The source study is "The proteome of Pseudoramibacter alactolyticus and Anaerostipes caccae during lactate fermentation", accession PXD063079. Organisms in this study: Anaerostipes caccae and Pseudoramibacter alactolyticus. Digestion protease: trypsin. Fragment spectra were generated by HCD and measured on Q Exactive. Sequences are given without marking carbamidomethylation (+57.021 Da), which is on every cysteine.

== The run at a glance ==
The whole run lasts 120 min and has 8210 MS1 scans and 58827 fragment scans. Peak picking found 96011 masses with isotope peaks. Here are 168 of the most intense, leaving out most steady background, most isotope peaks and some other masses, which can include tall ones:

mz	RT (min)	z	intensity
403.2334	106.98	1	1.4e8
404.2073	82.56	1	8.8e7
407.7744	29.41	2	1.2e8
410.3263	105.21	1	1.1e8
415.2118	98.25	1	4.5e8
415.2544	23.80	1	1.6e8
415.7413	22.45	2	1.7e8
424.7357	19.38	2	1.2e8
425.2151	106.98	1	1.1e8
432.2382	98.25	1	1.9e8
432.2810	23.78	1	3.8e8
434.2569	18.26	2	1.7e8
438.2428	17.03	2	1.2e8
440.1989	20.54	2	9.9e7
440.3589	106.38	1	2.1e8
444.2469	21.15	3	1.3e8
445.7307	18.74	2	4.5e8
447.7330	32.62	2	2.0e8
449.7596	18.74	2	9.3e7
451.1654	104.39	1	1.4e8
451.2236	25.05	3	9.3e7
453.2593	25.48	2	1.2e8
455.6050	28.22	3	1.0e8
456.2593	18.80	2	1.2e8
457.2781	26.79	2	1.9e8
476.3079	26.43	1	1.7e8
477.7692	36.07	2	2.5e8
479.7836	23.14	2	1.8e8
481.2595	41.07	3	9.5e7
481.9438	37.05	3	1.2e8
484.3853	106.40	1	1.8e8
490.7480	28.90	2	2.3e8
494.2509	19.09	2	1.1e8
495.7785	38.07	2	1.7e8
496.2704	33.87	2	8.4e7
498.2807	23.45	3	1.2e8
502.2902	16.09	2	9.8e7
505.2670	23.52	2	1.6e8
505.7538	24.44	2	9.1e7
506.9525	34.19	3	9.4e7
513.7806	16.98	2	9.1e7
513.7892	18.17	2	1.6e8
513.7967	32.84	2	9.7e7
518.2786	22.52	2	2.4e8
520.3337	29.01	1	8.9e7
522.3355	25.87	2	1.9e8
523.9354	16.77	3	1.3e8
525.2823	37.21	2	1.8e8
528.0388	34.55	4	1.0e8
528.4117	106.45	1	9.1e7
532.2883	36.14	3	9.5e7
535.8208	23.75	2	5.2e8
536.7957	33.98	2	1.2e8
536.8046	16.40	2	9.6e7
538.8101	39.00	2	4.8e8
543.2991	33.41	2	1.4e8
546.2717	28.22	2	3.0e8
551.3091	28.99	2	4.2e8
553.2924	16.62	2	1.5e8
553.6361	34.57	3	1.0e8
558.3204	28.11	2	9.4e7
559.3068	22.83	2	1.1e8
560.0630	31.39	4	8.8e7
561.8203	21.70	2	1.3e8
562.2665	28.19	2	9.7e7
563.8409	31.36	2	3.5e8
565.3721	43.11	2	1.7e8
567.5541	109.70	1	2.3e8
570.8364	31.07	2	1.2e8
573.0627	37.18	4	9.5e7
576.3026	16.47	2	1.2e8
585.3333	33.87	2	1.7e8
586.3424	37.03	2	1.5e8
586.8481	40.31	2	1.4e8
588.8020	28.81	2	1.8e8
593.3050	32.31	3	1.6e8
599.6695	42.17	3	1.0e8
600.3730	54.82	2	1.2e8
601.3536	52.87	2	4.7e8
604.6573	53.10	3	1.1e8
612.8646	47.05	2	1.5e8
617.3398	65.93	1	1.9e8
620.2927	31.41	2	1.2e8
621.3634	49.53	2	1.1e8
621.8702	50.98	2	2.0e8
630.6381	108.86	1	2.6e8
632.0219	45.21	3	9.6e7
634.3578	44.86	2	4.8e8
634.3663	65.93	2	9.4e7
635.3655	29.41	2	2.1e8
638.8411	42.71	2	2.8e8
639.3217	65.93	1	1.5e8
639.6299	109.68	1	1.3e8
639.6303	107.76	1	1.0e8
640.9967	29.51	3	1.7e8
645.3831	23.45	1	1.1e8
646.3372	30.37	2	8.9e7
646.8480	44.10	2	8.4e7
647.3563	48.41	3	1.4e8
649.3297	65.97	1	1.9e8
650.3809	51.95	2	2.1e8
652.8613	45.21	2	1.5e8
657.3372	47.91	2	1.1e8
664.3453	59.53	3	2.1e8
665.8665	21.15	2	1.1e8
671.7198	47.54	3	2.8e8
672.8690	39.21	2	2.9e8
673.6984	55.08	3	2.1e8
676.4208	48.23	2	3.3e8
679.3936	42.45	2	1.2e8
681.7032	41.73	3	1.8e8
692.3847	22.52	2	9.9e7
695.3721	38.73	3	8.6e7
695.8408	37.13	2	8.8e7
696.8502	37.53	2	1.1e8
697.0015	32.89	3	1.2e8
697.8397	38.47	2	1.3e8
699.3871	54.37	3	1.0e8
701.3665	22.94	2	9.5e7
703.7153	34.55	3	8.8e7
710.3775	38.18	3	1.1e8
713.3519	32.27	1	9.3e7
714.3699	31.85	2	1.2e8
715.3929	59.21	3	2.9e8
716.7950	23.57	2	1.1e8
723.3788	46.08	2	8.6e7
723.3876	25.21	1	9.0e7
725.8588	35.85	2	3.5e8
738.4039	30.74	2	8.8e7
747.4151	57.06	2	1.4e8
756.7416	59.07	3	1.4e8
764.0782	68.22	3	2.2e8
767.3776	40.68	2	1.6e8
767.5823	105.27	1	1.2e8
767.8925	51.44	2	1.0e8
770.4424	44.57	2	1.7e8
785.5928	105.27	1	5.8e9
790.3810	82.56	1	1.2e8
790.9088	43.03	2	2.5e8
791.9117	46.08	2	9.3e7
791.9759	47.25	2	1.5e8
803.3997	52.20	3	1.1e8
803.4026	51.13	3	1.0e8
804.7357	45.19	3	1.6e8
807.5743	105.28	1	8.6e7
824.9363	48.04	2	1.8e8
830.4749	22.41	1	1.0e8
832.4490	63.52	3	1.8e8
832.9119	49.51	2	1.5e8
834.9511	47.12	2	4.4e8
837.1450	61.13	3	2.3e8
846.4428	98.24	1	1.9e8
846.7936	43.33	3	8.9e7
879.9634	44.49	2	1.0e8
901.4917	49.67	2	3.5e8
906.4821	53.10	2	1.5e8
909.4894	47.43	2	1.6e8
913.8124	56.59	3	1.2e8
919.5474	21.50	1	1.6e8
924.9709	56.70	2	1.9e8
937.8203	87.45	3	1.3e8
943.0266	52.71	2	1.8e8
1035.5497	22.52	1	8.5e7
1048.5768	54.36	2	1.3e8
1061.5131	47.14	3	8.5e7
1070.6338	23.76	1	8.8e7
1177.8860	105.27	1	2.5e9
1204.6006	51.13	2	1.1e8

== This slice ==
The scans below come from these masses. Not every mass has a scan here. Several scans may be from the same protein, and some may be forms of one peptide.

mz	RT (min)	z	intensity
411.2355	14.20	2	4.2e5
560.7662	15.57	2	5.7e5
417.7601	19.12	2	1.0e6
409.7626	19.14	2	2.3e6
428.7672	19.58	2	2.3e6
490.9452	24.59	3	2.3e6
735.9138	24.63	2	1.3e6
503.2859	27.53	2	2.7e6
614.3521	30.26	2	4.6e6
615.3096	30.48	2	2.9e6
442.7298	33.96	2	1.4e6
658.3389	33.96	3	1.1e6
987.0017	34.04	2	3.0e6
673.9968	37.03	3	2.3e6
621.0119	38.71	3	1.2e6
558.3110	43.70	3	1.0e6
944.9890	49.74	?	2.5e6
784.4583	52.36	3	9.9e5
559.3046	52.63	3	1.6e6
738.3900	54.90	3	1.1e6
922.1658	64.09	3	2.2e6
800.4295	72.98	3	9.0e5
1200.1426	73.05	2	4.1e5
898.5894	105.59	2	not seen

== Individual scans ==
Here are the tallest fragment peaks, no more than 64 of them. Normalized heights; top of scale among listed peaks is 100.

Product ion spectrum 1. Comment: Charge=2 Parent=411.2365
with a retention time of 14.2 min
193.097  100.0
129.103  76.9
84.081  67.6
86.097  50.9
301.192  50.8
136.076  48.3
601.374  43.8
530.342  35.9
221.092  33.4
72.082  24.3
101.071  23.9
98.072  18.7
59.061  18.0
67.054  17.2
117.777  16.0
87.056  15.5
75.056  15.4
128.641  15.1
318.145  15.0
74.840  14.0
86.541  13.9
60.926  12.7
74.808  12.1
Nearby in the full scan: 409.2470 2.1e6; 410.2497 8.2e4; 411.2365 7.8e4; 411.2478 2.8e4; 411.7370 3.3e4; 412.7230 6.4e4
Annotated peaks: 84.081 immonium K-NH3, 86.097 immonium L/I, 136.076 immonium Y, 193.097 a2, 221.092 b2, 301.192 y6^2, 530.342 y5, 601.374 y6
Best match: GYAGGIKR
Probability correct: 35%
Other candidates: -
Source protein: Large ribosomal subunit protein uL3 (rplC, B0MGT7, Anaerostipes caccae), if the peptide is right

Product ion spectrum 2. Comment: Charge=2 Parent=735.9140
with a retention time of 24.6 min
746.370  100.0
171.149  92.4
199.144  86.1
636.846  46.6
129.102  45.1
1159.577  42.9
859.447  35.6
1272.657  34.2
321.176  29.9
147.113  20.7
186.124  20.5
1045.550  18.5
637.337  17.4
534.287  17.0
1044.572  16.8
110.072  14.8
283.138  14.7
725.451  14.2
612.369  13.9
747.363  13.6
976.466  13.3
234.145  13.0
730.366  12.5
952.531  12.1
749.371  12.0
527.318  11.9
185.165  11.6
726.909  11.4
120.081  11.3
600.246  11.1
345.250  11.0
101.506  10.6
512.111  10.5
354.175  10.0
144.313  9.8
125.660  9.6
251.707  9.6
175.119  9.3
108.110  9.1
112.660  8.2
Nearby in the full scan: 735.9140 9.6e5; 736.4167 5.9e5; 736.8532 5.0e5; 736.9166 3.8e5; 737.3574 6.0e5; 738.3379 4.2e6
Annotated peaks: 129.102 y1-H2O, 147.113 y1, 171.149 a2, 186.124 internal-GK, 199.144 b2, 234.145 y2, 321.176 y3, 534.287 y5, 612.369 b6, 636.846 y12^2, 725.451 b7, 726.909 precursor-H2O^2, 746.370 y7, 859.447 y8, 1044.572 y10, 1159.577 y11, 1272.657 y12
Best match: VVIDGKLPDNVSSK
Probability correct: 99%
Other candidates: -
Source protein: 3-isopropylmalate dehydratase large subunit (leuC, B0MIU0, Anaerostipes caccae)

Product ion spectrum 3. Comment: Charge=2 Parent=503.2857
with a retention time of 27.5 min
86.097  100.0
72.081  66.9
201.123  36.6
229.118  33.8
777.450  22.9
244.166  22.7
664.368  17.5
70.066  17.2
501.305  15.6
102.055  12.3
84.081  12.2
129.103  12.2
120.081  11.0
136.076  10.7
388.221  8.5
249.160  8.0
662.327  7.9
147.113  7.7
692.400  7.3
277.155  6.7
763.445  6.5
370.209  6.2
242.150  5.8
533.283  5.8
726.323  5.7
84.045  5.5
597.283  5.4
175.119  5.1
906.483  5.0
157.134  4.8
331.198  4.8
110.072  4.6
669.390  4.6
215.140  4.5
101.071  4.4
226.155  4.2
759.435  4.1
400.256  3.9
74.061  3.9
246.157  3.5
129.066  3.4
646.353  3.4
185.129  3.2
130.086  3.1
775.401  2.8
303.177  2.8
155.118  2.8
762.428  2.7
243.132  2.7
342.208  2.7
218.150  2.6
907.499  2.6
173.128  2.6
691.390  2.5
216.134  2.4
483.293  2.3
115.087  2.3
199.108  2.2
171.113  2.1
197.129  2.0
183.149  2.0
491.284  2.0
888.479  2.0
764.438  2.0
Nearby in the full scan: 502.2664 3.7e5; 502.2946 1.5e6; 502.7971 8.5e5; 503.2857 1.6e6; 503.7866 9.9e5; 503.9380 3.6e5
Annotated peaks: 70.066 immonium P, 72.081 immonium V, 84.045 immonium E-H2O, 84.081 immonium K-NH3, 86.097 immonium L/I, 102.055 immonium E, 129.103 y1-H2O, 130.086 y1-NH3, 136.076 immonium Y, 147.113 y1, 171.113 internal-LG, 201.123 a2, 215.140 internal-EI-CO, 226.155 y2-H2O, 229.118 b2, 242.150 y5-H2O^2, 243.132 internal-EI, 244.166 y2, 249.160 internal-IY-CO, 277.155 internal-IY, 331.198 y3, 370.209 y4-H2O, 388.221 y4, 483.293 y5-H2O, 501.305 y5, 646.353 y6-H2O, 664.368 y6, 759.435 y7-H2O, 777.450 y7, 888.479 y8-H2O, 906.483 y8
Best match: VEIYLGSPK
Probability correct: 99%
Other candidates: -
Source protein: 3-isopropylmalate dehydratase large subunit (leuC, B0MIU0, Anaerostipes caccae)

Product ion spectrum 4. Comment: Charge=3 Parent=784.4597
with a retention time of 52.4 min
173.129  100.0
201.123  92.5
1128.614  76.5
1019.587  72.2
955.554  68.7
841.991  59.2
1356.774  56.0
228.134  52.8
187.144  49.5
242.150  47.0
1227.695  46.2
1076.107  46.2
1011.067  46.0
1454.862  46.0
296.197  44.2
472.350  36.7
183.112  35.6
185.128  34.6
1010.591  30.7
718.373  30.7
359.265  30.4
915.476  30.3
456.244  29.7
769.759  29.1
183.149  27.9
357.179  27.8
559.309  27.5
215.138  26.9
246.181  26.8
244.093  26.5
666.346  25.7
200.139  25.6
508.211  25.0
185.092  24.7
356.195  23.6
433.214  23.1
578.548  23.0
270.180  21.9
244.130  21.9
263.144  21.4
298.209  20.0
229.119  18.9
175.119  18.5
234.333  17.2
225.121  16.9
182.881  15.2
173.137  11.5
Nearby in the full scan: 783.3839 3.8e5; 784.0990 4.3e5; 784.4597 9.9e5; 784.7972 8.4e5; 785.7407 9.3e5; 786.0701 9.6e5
Annotated peaks: 173.129 a2, 183.112 b2-H2O, 187.144 internal-TI-CO, 200.139 internal-NL-CO, 201.123 b2, 215.138 internal-TI, 228.134 internal-NL, 229.119 internal-EV, 242.150 internal-IQ, 244.093 internal-EN, 246.181 y2, 296.197 b3-H2O, 356.195 internal-IQN, 357.179 internal-NLE, 359.265 y3, 456.244 internal-NLEV, 472.350 y4, 841.991 y15^2, 955.554 y17^2, 1011.067 y18-NH3^2, 1019.587 y18^2, 1128.614 y10, 1227.695 y11, 1454.862 y13
Best match: VTIQNLEVVKVDAENNIILVK
Probability correct: 99%
Other candidates: -
Source protein: Large ribosomal subunit protein uL3 (rplC, B0MGT7, Anaerostipes caccae)

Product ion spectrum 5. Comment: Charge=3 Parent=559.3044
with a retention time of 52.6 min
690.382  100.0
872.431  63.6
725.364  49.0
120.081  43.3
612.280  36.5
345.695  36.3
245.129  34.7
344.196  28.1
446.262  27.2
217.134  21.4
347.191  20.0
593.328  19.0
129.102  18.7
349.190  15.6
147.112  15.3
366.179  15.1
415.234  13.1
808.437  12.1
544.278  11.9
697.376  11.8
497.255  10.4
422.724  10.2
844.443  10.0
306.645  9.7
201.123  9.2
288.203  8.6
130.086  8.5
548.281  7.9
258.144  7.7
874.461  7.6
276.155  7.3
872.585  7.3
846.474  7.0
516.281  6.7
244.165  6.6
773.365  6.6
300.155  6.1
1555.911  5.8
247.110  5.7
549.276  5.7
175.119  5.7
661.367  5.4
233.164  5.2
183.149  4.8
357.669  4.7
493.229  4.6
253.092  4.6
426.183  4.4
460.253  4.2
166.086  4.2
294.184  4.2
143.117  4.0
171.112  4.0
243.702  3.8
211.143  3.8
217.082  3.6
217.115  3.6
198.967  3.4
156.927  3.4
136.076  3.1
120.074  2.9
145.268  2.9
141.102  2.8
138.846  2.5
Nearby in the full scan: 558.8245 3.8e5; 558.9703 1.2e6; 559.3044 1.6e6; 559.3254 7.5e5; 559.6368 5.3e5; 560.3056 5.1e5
Annotated peaks: 120.081 immonium F, 129.102 y1-H2O, 130.086 y1-NH3, 143.117 internal-VA-CO, 147.112 y1, 171.112 internal-VA, 183.149 internal-IP-CO, 211.143 internal-IP, 217.134 internal-PF-CO, 245.129 internal-PF, 247.110 b2, 253.092 internal-HD, 258.144 y2-H2O, 276.155 y2, 300.155 internal-VAE, 306.645 b5^2, 344.196 internal-PFV, 345.695 y6^2, 347.191 y3, 366.179 internal-IHD, 415.234 internal-PFVA, 446.262 y4, 497.255 b4, 544.278 internal-PFVAE, 548.281 b5-CH4SO, 593.328 y5, 612.280 b5, 661.367 b6-CH4SO, 690.382 y6, 725.364 b6, 808.437 b7-CH4SO, 872.431 b7
Best match: VM[+15.9949]IHDIFIPFVAEK picked at isotope +1
Probability correct: 98%
Other candidates: -
Source protein: 3-isopropylmalate dehydratase large subunit (leuC, B0MIU0, Anaerostipes caccae)

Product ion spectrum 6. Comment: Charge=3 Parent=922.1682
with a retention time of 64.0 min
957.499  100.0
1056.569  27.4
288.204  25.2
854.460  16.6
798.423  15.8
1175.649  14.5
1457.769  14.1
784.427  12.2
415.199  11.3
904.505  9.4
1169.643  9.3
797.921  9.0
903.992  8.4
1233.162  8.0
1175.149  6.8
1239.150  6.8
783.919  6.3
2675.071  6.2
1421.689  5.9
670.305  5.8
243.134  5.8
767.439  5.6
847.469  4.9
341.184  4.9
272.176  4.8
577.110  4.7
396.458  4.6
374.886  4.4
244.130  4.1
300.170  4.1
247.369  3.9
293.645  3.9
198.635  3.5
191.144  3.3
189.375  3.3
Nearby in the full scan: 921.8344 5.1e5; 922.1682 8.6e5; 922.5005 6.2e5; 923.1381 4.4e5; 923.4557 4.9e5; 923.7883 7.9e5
Annotated peaks: 244.130 internal-DK, 272.176 a2, 288.204 y2, 300.170 b2, 341.184 internal-PDK, 415.199 b3, 797.921 b13^2, 798.423 b13^2 13C, 854.460 b14^2, 903.992 b15^2, 957.499 y9, 1056.569 y10, 1169.643 y11, 1175.149 y21^2, 1175.649 y21^2 13C, 1457.769 b12
Best match: LWDPDKVVLIYDHLVPASAVEDIR picked at isotope +1
Probability correct: 90%
Other candidates: -
Source protein: 3-isopropylmalate dehydratase large subunit (leuC, B0MIU0, Anaerostipes caccae)

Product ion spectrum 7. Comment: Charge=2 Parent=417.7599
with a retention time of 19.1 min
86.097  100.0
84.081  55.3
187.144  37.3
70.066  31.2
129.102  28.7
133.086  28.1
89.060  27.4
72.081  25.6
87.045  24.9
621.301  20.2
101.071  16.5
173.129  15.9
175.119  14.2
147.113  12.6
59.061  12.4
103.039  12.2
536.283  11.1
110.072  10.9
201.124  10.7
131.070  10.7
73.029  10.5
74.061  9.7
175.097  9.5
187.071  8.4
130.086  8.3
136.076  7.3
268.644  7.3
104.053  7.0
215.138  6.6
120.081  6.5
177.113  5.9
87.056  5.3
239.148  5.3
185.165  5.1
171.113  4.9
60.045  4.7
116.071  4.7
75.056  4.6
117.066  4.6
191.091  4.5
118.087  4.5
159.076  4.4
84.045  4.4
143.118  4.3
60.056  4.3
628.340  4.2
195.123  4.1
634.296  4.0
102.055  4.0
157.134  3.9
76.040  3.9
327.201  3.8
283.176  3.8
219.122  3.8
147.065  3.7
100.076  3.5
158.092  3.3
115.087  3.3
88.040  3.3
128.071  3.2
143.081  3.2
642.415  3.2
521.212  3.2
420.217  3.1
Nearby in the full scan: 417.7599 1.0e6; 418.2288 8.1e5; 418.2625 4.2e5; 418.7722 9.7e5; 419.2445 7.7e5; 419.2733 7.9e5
Annotated peaks: none made
Best match: no reliable match

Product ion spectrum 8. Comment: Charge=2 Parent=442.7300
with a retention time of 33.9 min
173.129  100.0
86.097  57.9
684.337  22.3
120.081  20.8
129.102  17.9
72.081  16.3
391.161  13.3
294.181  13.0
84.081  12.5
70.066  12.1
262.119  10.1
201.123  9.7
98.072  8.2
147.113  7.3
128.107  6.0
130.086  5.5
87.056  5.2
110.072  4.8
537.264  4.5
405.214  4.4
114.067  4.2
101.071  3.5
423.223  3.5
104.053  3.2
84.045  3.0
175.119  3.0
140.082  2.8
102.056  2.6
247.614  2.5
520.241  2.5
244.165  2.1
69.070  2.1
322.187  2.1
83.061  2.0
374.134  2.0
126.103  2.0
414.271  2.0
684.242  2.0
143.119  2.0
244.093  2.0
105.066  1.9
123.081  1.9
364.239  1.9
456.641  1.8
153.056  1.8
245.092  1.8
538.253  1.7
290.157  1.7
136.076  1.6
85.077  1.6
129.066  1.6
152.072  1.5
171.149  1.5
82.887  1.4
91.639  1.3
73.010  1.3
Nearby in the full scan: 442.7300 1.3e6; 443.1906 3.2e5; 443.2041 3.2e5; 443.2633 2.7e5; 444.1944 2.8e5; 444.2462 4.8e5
Annotated peaks: 84.045 immonium E-H2O, 84.081 immonium K-NH3, 86.097 immonium L/I, 87.056 immonium N, 102.056 immonium E, 120.081 immonium F, 129.102 y1-H2O, 130.086 y1-NH3, 147.113 y1, 173.129 a2, 201.123 b2, 244.093 internal-NE, 262.119 internal-FN, 294.181 y2, 391.161 internal-FNE, 405.214 y3-H2O, 423.223 y3, 520.241 y4-NH3, 537.264 y4, 684.337 y5
Best match: SIFNEFK
Probability correct: 99%
Other candidates: -
Source protein: Phosphate acetyltransferase (pta, E6MEX0, Pseudoramibacter alactolyticus)

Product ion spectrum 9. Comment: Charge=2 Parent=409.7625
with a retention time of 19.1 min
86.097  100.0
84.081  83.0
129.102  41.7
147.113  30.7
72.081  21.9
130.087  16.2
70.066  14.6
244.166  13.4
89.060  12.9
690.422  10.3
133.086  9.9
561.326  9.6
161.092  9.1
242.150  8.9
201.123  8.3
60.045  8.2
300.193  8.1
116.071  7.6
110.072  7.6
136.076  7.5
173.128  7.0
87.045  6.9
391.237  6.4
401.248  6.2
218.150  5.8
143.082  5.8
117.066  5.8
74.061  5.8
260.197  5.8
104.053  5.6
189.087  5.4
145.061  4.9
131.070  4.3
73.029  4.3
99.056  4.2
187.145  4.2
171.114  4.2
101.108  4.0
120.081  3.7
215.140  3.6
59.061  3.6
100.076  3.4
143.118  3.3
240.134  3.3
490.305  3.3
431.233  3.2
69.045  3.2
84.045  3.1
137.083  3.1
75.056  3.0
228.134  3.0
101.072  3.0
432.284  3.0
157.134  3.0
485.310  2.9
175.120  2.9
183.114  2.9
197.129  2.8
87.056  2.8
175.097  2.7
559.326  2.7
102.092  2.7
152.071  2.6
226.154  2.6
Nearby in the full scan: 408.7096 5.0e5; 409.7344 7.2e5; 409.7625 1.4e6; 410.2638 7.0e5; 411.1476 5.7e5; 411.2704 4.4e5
Annotated peaks: 60.045 immonium S, 72.081 immonium V, 84.081 immonium K-NH3, 86.097 immonium L/I, 101.108 a1, 104.053 immonium M, 129.102 y1-H2O, 130.087 y1-NH3, 147.113 y1, 260.197 y2, 300.193 internal-SLV, 391.237 y3, 401.248 precursor-NH3^2, 431.233 internal-SLVM, 490.305 y4, 559.326 b5, 690.422 y6
Best match: KSLVMLK
Probability correct: 99%
Other candidates: -
Source protein: Large ribosomal subunit protein uL3 (rplC, B0MGT7, Anaerostipes caccae)

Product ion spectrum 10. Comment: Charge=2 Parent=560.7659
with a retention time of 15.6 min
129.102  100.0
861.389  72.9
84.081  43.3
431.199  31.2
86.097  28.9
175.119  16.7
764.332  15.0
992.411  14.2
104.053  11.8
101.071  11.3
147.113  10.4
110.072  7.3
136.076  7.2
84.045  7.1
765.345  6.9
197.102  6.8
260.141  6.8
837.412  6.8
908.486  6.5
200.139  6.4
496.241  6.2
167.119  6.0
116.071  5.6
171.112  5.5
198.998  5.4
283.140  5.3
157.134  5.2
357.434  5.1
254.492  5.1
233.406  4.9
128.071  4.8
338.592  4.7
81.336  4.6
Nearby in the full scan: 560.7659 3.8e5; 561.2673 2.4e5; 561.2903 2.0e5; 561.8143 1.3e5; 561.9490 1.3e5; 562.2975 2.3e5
Annotated peaks: 84.045 immonium E-H2O, 84.081 immonium K-NH3, 101.071 immonium Q, 104.053 immonium M, 175.119 y1, 260.141 b2, 283.140 internal-PGQ, 431.199 y8^2, 764.332 y7, 861.389 y8, 992.411 y9
Best match: KMPGQMGSER
Probability correct: 90%
Other candidates: -
Source protein: Large ribosomal subunit protein uL3 (rplC, B0MGT7, Anaerostipes caccae)

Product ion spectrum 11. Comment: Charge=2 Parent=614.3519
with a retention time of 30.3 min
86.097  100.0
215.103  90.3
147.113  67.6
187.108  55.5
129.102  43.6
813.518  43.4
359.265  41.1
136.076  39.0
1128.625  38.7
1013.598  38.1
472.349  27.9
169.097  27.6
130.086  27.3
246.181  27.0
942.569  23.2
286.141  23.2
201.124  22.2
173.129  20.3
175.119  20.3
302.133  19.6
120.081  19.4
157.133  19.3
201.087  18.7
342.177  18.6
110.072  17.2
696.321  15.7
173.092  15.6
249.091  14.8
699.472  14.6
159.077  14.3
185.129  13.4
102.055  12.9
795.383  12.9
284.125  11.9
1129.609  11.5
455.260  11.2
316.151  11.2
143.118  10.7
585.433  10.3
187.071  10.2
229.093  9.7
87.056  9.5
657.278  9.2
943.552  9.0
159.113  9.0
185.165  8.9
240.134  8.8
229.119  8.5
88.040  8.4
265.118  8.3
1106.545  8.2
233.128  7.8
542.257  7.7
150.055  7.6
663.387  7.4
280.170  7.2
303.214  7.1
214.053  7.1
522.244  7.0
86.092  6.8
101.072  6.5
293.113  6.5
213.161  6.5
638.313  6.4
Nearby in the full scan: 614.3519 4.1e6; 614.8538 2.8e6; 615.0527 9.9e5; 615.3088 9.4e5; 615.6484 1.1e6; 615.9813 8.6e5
Relative to scan 4, this peptide measures about 1123.67 Da lighter. Shared peaks include that scan's y2, y3, y4 and y10.
Annotated peaks: 86.097 immonium L/I, 87.056 immonium N, 88.040 immonium D, 102.055 immonium E, 129.102 y1-H2O, 130.086 y1-NH3, 147.113 y1, 159.077 internal-DA-CO, 173.092 internal-AE-CO, 185.165 internal-LV-CO, 187.071 internal-DA, 187.108 a2, 201.087 internal-AE, 213.161 internal-LV, 215.103 b2, 229.093 internal-NN, 246.181 y2, 286.141 b3, 342.177 internal-NNI, 359.265 y3, 455.260 internal-NNII, 472.349 y4, 585.433 y5, 699.472 y6, 813.518 y7, 942.569 y8, 1013.598 y9, 1128.625 y10
Best match: VDAENNIILVK
Probability correct: 99%
Other candidates: -
Source protein: Large ribosomal subunit protein uL3 (rplC, B0MGT7, Anaerostipes caccae)

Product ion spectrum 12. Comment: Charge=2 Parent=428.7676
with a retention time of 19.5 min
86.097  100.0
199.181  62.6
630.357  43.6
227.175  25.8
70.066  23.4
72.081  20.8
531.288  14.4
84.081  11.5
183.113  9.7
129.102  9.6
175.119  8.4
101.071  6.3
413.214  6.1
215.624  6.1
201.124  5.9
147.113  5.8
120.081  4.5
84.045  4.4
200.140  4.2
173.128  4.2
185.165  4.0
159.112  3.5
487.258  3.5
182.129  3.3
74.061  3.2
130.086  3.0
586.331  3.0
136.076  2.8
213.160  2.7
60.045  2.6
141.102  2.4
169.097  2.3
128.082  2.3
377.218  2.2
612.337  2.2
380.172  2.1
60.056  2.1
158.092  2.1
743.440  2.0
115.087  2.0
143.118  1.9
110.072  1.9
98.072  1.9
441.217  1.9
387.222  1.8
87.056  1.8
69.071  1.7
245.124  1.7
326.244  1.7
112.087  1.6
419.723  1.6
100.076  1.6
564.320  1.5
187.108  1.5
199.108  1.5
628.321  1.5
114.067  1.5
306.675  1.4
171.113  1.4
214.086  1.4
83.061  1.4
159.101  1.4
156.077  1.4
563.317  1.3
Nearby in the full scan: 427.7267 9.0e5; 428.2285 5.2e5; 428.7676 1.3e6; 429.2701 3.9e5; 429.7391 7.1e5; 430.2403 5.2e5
Annotated peaks: 60.045 immonium S, 70.066 immonium P, 72.081 immonium V, 74.061 immonium T, 86.097 immonium L/I, 112.087 immonium R-NH3, 141.102 internal-PA-CO, 158.092 y1-NH3, 169.097 internal-PA, 171.113 internal-TP-CO, 173.128 internal-VT-CO, 175.119 y1, 183.113 internal-VT-H2O, 185.165 internal-IV-CO, 199.108 internal-TP, 199.181 a2, 201.124 internal-VT, 213.160 internal-IV, 215.624 y4^2, 227.175 b2, 245.124 y2-NH3, 306.675 y6-H2O^2, 326.244 b3, 413.214 y4-NH3, 531.288 y5, 630.357 y6, 743.440 y7
Best match: LIVTPASR
Probability correct: 99%
Other candidates: -
Source protein: 3-isopropylmalate dehydratase large subunit (leuC, B0MIU0, Anaerostipes caccae)

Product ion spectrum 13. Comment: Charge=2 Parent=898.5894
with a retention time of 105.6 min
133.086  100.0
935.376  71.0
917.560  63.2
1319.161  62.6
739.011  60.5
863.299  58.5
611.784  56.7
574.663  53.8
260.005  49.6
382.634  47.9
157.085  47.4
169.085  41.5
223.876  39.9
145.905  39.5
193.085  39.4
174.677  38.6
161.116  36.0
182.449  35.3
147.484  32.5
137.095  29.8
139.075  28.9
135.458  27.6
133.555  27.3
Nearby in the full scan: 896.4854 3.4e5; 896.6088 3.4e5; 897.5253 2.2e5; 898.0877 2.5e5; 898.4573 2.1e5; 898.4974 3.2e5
Annotated peaks: none made
Best match: not identified

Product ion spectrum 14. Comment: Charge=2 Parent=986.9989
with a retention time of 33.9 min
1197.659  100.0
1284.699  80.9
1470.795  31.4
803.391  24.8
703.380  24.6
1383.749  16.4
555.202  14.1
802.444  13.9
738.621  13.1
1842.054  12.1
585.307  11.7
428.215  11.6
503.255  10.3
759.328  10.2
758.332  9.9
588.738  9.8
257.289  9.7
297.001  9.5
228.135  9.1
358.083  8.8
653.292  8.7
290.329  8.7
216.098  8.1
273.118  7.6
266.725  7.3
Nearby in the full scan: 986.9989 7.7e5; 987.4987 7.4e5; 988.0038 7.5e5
Annotated peaks: 216.098 b2, 273.118 b3, 428.215 internal-VNVD, 503.255 y4, 585.307 y5-NH3, 703.380 y6, 758.332 b8-H2O, 759.328 b8-NH3, 802.444 y7, 1197.659 y11, 1284.699 y12, 1383.749 y13, 1470.795 y14
Best match: NTGTESVSPGQIVTVNVDR
Probability correct: 99%
Other candidates: -
Source protein: 3-isopropylmalate dehydratase large subunit (leuC, B0MIU0, Anaerostipes caccae)

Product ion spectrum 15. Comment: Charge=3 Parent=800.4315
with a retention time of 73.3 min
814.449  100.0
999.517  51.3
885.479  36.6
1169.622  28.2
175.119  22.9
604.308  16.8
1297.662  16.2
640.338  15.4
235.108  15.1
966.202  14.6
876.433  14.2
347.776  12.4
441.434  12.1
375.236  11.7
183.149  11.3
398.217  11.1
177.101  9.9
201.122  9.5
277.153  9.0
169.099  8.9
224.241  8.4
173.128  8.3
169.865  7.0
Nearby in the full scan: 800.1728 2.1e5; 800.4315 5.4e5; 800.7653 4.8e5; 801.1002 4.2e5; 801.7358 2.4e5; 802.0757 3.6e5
Annotated peaks: 169.099 internal-AP, 173.128 internal-LS-CO, 175.119 y1, 201.122 internal-LS, 375.236 y3, 604.308 y5, 640.338 y12-H2O^2, 814.449 y7, 876.433 b9, 885.479 y8, 999.517 y9, 1169.622 y11, 1297.662 y12
Best match: LGGFEAFGPILQGLNAPINDLSR
Probability correct: 90%
Other candidates: -
Source protein: Phosphate acetyltransferase (pta, E6MEX0, Pseudoramibacter alactolyticus)

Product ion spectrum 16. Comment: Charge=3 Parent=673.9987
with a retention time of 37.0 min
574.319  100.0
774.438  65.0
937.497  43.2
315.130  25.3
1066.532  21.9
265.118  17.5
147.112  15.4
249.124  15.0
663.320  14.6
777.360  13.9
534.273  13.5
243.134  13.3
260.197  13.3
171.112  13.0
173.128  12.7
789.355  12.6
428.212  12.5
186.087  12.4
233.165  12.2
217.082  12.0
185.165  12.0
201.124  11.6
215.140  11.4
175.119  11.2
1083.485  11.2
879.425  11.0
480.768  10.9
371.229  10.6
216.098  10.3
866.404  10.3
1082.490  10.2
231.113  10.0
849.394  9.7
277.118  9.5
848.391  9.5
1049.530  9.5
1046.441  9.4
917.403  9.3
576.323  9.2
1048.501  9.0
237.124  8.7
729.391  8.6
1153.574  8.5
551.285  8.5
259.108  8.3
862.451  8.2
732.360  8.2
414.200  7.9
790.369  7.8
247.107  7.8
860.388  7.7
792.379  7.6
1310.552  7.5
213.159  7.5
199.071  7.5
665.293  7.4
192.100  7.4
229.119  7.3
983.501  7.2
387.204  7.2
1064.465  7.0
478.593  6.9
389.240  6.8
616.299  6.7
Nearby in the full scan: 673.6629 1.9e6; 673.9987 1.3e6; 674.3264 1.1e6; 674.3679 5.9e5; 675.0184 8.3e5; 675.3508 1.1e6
Annotated peaks: 147.112 y1, 173.128 internal-TV-CO, 186.087 internal-NA, 199.071 internal-SE-H2O, 201.124 internal-TV, 215.140 internal-EI-CO, 217.082 internal-SE, 237.124 internal-YT-CO, 243.134 internal-EI, 247.107 internal-YT-H2O, 249.124 a2, 259.108 b2-H2O, 260.197 y2, 265.118 internal-YT, 277.118 b2, 315.130 internal-ENA, 371.229 y3-H2O, 387.204 b3-H2O, 389.240 y3, 414.200 internal-VGQE, 428.212 internal-GQEI, 534.273 b4-H2O, 574.319 y5, 663.320 b5-H2O, 774.438 y7, 777.360 b6-H2O, 848.391 b7-H2O, 849.394 b7-H2O 13C, 866.404 b7, 937.497 y8, 1064.465 b9-H2O, 1066.532 y9, 1153.574 y10
Best match: EFKFENASEYTVGQEIK picked at isotope +1
Probability correct: 99%
Other candidates: -
Source protein: Large ribosomal subunit protein uL3 (rplC, B0MGT7, Anaerostipes caccae)

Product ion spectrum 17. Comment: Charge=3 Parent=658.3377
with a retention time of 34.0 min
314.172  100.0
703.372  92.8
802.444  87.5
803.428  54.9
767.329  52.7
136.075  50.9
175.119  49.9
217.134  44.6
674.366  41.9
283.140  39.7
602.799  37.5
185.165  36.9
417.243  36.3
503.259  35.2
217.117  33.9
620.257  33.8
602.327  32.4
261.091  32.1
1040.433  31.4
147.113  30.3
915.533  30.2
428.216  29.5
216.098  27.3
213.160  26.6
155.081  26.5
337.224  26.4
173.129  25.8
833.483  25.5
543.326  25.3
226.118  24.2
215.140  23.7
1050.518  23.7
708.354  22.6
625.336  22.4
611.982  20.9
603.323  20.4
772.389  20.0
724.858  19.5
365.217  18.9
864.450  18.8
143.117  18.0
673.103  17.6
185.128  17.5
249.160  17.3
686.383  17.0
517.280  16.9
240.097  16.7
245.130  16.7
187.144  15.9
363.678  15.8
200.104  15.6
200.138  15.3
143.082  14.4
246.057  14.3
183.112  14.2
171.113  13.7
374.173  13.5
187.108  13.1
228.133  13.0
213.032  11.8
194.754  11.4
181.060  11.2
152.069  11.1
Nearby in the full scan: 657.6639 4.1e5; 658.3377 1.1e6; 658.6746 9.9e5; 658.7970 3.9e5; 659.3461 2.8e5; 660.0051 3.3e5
Same neutral mass as scan 14, at another charge and at about the same time. Recurring here: that scan's b2, y4, y6 and y7.
Annotated peaks: 175.119 y1, 216.098 b2, 283.140 internal-PGQ, 374.173 b4, 428.216 internal-VNVD, 503.259 y4, 602.327 y5, 703.372 y6, 802.444 y7, 915.533 y8
Best match: NTGTESVSPGQIVTVNVDR
Probability correct: 90%
Other candidates: -
Source protein: 3-isopropylmalate dehydratase large subunit (leuC, B0MIU0, Anaerostipes caccae)

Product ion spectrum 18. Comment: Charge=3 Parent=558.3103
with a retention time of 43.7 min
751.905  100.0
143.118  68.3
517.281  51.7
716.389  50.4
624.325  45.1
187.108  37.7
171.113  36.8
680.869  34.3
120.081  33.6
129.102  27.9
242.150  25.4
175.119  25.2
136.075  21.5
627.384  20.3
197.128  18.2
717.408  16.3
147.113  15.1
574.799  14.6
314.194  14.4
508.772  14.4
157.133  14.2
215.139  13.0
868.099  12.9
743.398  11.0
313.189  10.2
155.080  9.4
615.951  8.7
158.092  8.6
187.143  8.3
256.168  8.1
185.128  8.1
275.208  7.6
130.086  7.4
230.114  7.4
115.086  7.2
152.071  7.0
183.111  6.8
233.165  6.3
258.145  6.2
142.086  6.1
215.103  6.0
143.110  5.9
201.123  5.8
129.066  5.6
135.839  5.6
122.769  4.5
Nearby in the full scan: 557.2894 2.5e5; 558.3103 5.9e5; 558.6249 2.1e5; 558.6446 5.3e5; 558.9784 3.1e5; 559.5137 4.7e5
Annotated peaks: 120.081 immonium F, 143.118 a2, 157.133 internal-IA-CO, 158.092 y1-NH3, 171.113 b2, 175.119 y1, 185.128 internal-IA, 187.108 internal-VD-CO, 215.103 internal-VD, 242.150 b3, 256.168 internal-IAA, 313.189 b4, 314.194 y2-NH3, 508.772 y8-NH3^2, 517.281 y8^2, 574.799 y9^2, 624.325 y10^2, 680.869 y11^2, 716.389 y12^2, 743.398 y13-NH3^2, 751.905 y13^2
Best match: GIAAIVDQQFEIGRR
Probability correct: 99%
Other candidates: -
Source protein: fructose-bisphosphate aldolase (HMP0721_2278, E6MJU3, Pseudoramibacter alactolyticus)

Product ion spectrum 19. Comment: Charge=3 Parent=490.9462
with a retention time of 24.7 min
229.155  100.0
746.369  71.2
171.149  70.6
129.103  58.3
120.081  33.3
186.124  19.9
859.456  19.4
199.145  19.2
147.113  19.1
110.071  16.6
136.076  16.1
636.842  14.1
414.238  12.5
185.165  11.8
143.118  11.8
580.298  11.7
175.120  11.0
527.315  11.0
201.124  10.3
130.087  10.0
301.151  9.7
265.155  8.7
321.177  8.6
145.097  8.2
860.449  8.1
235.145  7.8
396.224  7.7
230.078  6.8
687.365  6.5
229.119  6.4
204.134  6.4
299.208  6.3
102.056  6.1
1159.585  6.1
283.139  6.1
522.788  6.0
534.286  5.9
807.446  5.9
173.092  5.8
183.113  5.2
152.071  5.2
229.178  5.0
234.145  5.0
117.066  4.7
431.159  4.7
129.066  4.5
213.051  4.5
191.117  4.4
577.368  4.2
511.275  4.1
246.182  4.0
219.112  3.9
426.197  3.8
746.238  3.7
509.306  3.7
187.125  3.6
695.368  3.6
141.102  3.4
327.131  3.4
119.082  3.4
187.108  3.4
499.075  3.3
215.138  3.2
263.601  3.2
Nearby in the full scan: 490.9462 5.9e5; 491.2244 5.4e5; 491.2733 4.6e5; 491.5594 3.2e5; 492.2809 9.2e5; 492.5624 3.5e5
Same neutral mass as scan 2, at another charge and at about the same time. The peaks in common include scan 2's y1, y2, y3, y5, y7, y8, y11 and y12^2.
Annotated peaks: 129.103 y1-H2O, 130.087 y1-NH3, 147.113 y1, 171.149 a2, 199.145 b2, 234.145 y2, 299.208 internal-GKL, 301.151 internal-DGK, 321.177 y3, 327.131 internal-PDN, 414.238 internal-IDGK, 426.197 internal-PDNV, 522.788 y10^2, 534.286 y5, 580.298 y11^2, 636.842 y12^2, 746.369 y7, 859.456 y8, 1159.585 y11
Best match: VVIDGKLPDNVSSK
Probability correct: 99%
Other candidates: -
Source protein: 3-isopropylmalate dehydratase large subunit (leuC, B0MIU0, Anaerostipes caccae)

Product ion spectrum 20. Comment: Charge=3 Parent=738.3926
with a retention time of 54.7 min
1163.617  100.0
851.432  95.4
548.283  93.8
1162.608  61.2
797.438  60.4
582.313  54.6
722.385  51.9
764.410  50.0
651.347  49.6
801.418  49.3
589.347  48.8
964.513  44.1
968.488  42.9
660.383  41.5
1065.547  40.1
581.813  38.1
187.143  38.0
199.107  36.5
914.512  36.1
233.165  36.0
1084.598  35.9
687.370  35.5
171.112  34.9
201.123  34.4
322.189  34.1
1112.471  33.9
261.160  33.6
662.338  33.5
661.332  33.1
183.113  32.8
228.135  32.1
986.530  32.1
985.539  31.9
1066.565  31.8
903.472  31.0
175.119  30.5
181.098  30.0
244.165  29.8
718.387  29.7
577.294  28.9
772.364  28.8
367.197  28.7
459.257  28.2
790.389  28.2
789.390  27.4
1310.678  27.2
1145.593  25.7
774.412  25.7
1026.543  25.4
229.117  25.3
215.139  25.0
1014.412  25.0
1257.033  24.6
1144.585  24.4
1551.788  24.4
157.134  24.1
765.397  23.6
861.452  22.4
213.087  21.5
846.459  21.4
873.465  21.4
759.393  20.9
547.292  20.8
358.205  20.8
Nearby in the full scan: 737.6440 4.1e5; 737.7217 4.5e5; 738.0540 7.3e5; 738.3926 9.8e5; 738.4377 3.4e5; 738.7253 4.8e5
Annotated peaks: 171.112 b2, 228.135 b3, 367.197 y3, 459.257 internal-IFPT, 577.294 y5-NH3, 581.813 y11^2, 582.313 y11^2 13C, 651.347 y6, 722.385 y7, 772.364 b8-NH3, 789.390 b8, 790.389 b8 13C, 851.432 y8, 964.513 y9, 1065.547 y10, 1144.585 y11-H2O, 1145.593 y11-NH3, 1162.608 y11, 1163.617 y11 13C
Best match: VAGQANTFIFPTIEAGNLGYK picked at isotope +2
Probability correct: 98%
Other candidates: -
Source protein: Phosphate acetyltransferase (pta, E6MEX0, Pseudoramibacter alactolyticus)

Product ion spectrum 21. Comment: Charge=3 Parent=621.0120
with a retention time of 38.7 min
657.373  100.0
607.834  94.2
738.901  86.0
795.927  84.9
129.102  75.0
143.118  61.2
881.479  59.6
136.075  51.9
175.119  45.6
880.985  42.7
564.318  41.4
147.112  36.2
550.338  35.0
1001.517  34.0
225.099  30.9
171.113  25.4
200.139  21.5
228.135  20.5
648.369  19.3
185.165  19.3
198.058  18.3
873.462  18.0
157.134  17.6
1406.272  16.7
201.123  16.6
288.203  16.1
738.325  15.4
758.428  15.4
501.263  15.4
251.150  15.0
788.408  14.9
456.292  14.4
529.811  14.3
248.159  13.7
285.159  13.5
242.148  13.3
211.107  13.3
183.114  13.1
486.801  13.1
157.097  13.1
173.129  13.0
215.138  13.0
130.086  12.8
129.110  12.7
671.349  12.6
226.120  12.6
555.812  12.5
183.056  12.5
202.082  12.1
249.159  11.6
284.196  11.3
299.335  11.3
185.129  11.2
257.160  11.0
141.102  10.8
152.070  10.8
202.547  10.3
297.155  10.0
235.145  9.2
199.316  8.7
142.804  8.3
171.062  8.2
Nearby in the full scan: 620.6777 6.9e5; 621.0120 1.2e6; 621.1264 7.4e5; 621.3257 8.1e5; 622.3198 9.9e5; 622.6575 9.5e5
Annotated peaks: none made
Best match: unassigned

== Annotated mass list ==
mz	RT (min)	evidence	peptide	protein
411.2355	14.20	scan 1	GYAGGIKR (only a guess)	rplC, if the peptide is right
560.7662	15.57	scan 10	KMPGQMGSER	rplC
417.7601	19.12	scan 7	no label	-
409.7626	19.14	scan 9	KSLVMLK	rplC
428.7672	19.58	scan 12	LIVTPASR	leuC
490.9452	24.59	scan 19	VVIDGKLPDNVSSK	leuC
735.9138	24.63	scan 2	VVIDGKLPDNVSSK	leuC
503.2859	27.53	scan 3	VEIYLGSPK	leuC
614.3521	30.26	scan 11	VDAENNIILVK	rplC
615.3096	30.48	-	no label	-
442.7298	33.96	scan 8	SIFNEFK	pta
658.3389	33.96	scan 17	NTGTESVSPGQIVTVNVDR	leuC
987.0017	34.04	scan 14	NTGTESVSPGQIVTVNVDR	leuC
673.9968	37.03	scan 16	EFKFENASEYTVGQEIK picked at isotope +1	rplC
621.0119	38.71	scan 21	no label	-
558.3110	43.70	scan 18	GIAAIVDQQFEIGRR	fructose-bisphosphate aldolase (E6MJU3)
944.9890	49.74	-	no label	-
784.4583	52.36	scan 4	VTIQNLEVVKVDAENNIILVK	rplC
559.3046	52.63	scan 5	VM[+15.9949]IHDIFIPFVAEK picked at isotope +1	leuC
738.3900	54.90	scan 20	VAGQANTFIFPTIEAGNLGYK picked at isotope +2	pta
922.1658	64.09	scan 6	LWDPDKVVLIYDHLVPASAVEDIR picked at isotope +1	leuC
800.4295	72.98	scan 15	LGGFEAFGPILQGLNAPINDLSR	pta
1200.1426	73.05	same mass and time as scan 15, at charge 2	LGGFEAFGPILQGLNAPINDLSR	pta
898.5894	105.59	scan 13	no label	-

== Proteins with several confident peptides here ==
- Scans 2, 3, 5, 6, 12, 14, 17 and 19: 6 peptides of 3-isopropylmalate dehydratase large subunit (leuC, B0MIU0, Anaerostipes caccae). These scans cover residues 13-45, 54-77, 161-174, 323-330 and 391-399 of its 414 residues.
- Scans 4, 9, 10, 11 and 16: 5 peptides of Large ribosomal subunit protein uL3 (rplC, B0MGT7, Anaerostipes caccae). These scans cover residues 82-98, 160-190 and 198-204 of its 209 residues. Scan 1 may belong here too.
- Scans 8, 15 and 20: 3 peptides of Phosphate acetyltransferase (pta, E6MEX0, Pseudoramibacter alactolyticus). These scans cover residues 2-8, 271-291 and 296-318 of its 336 residues.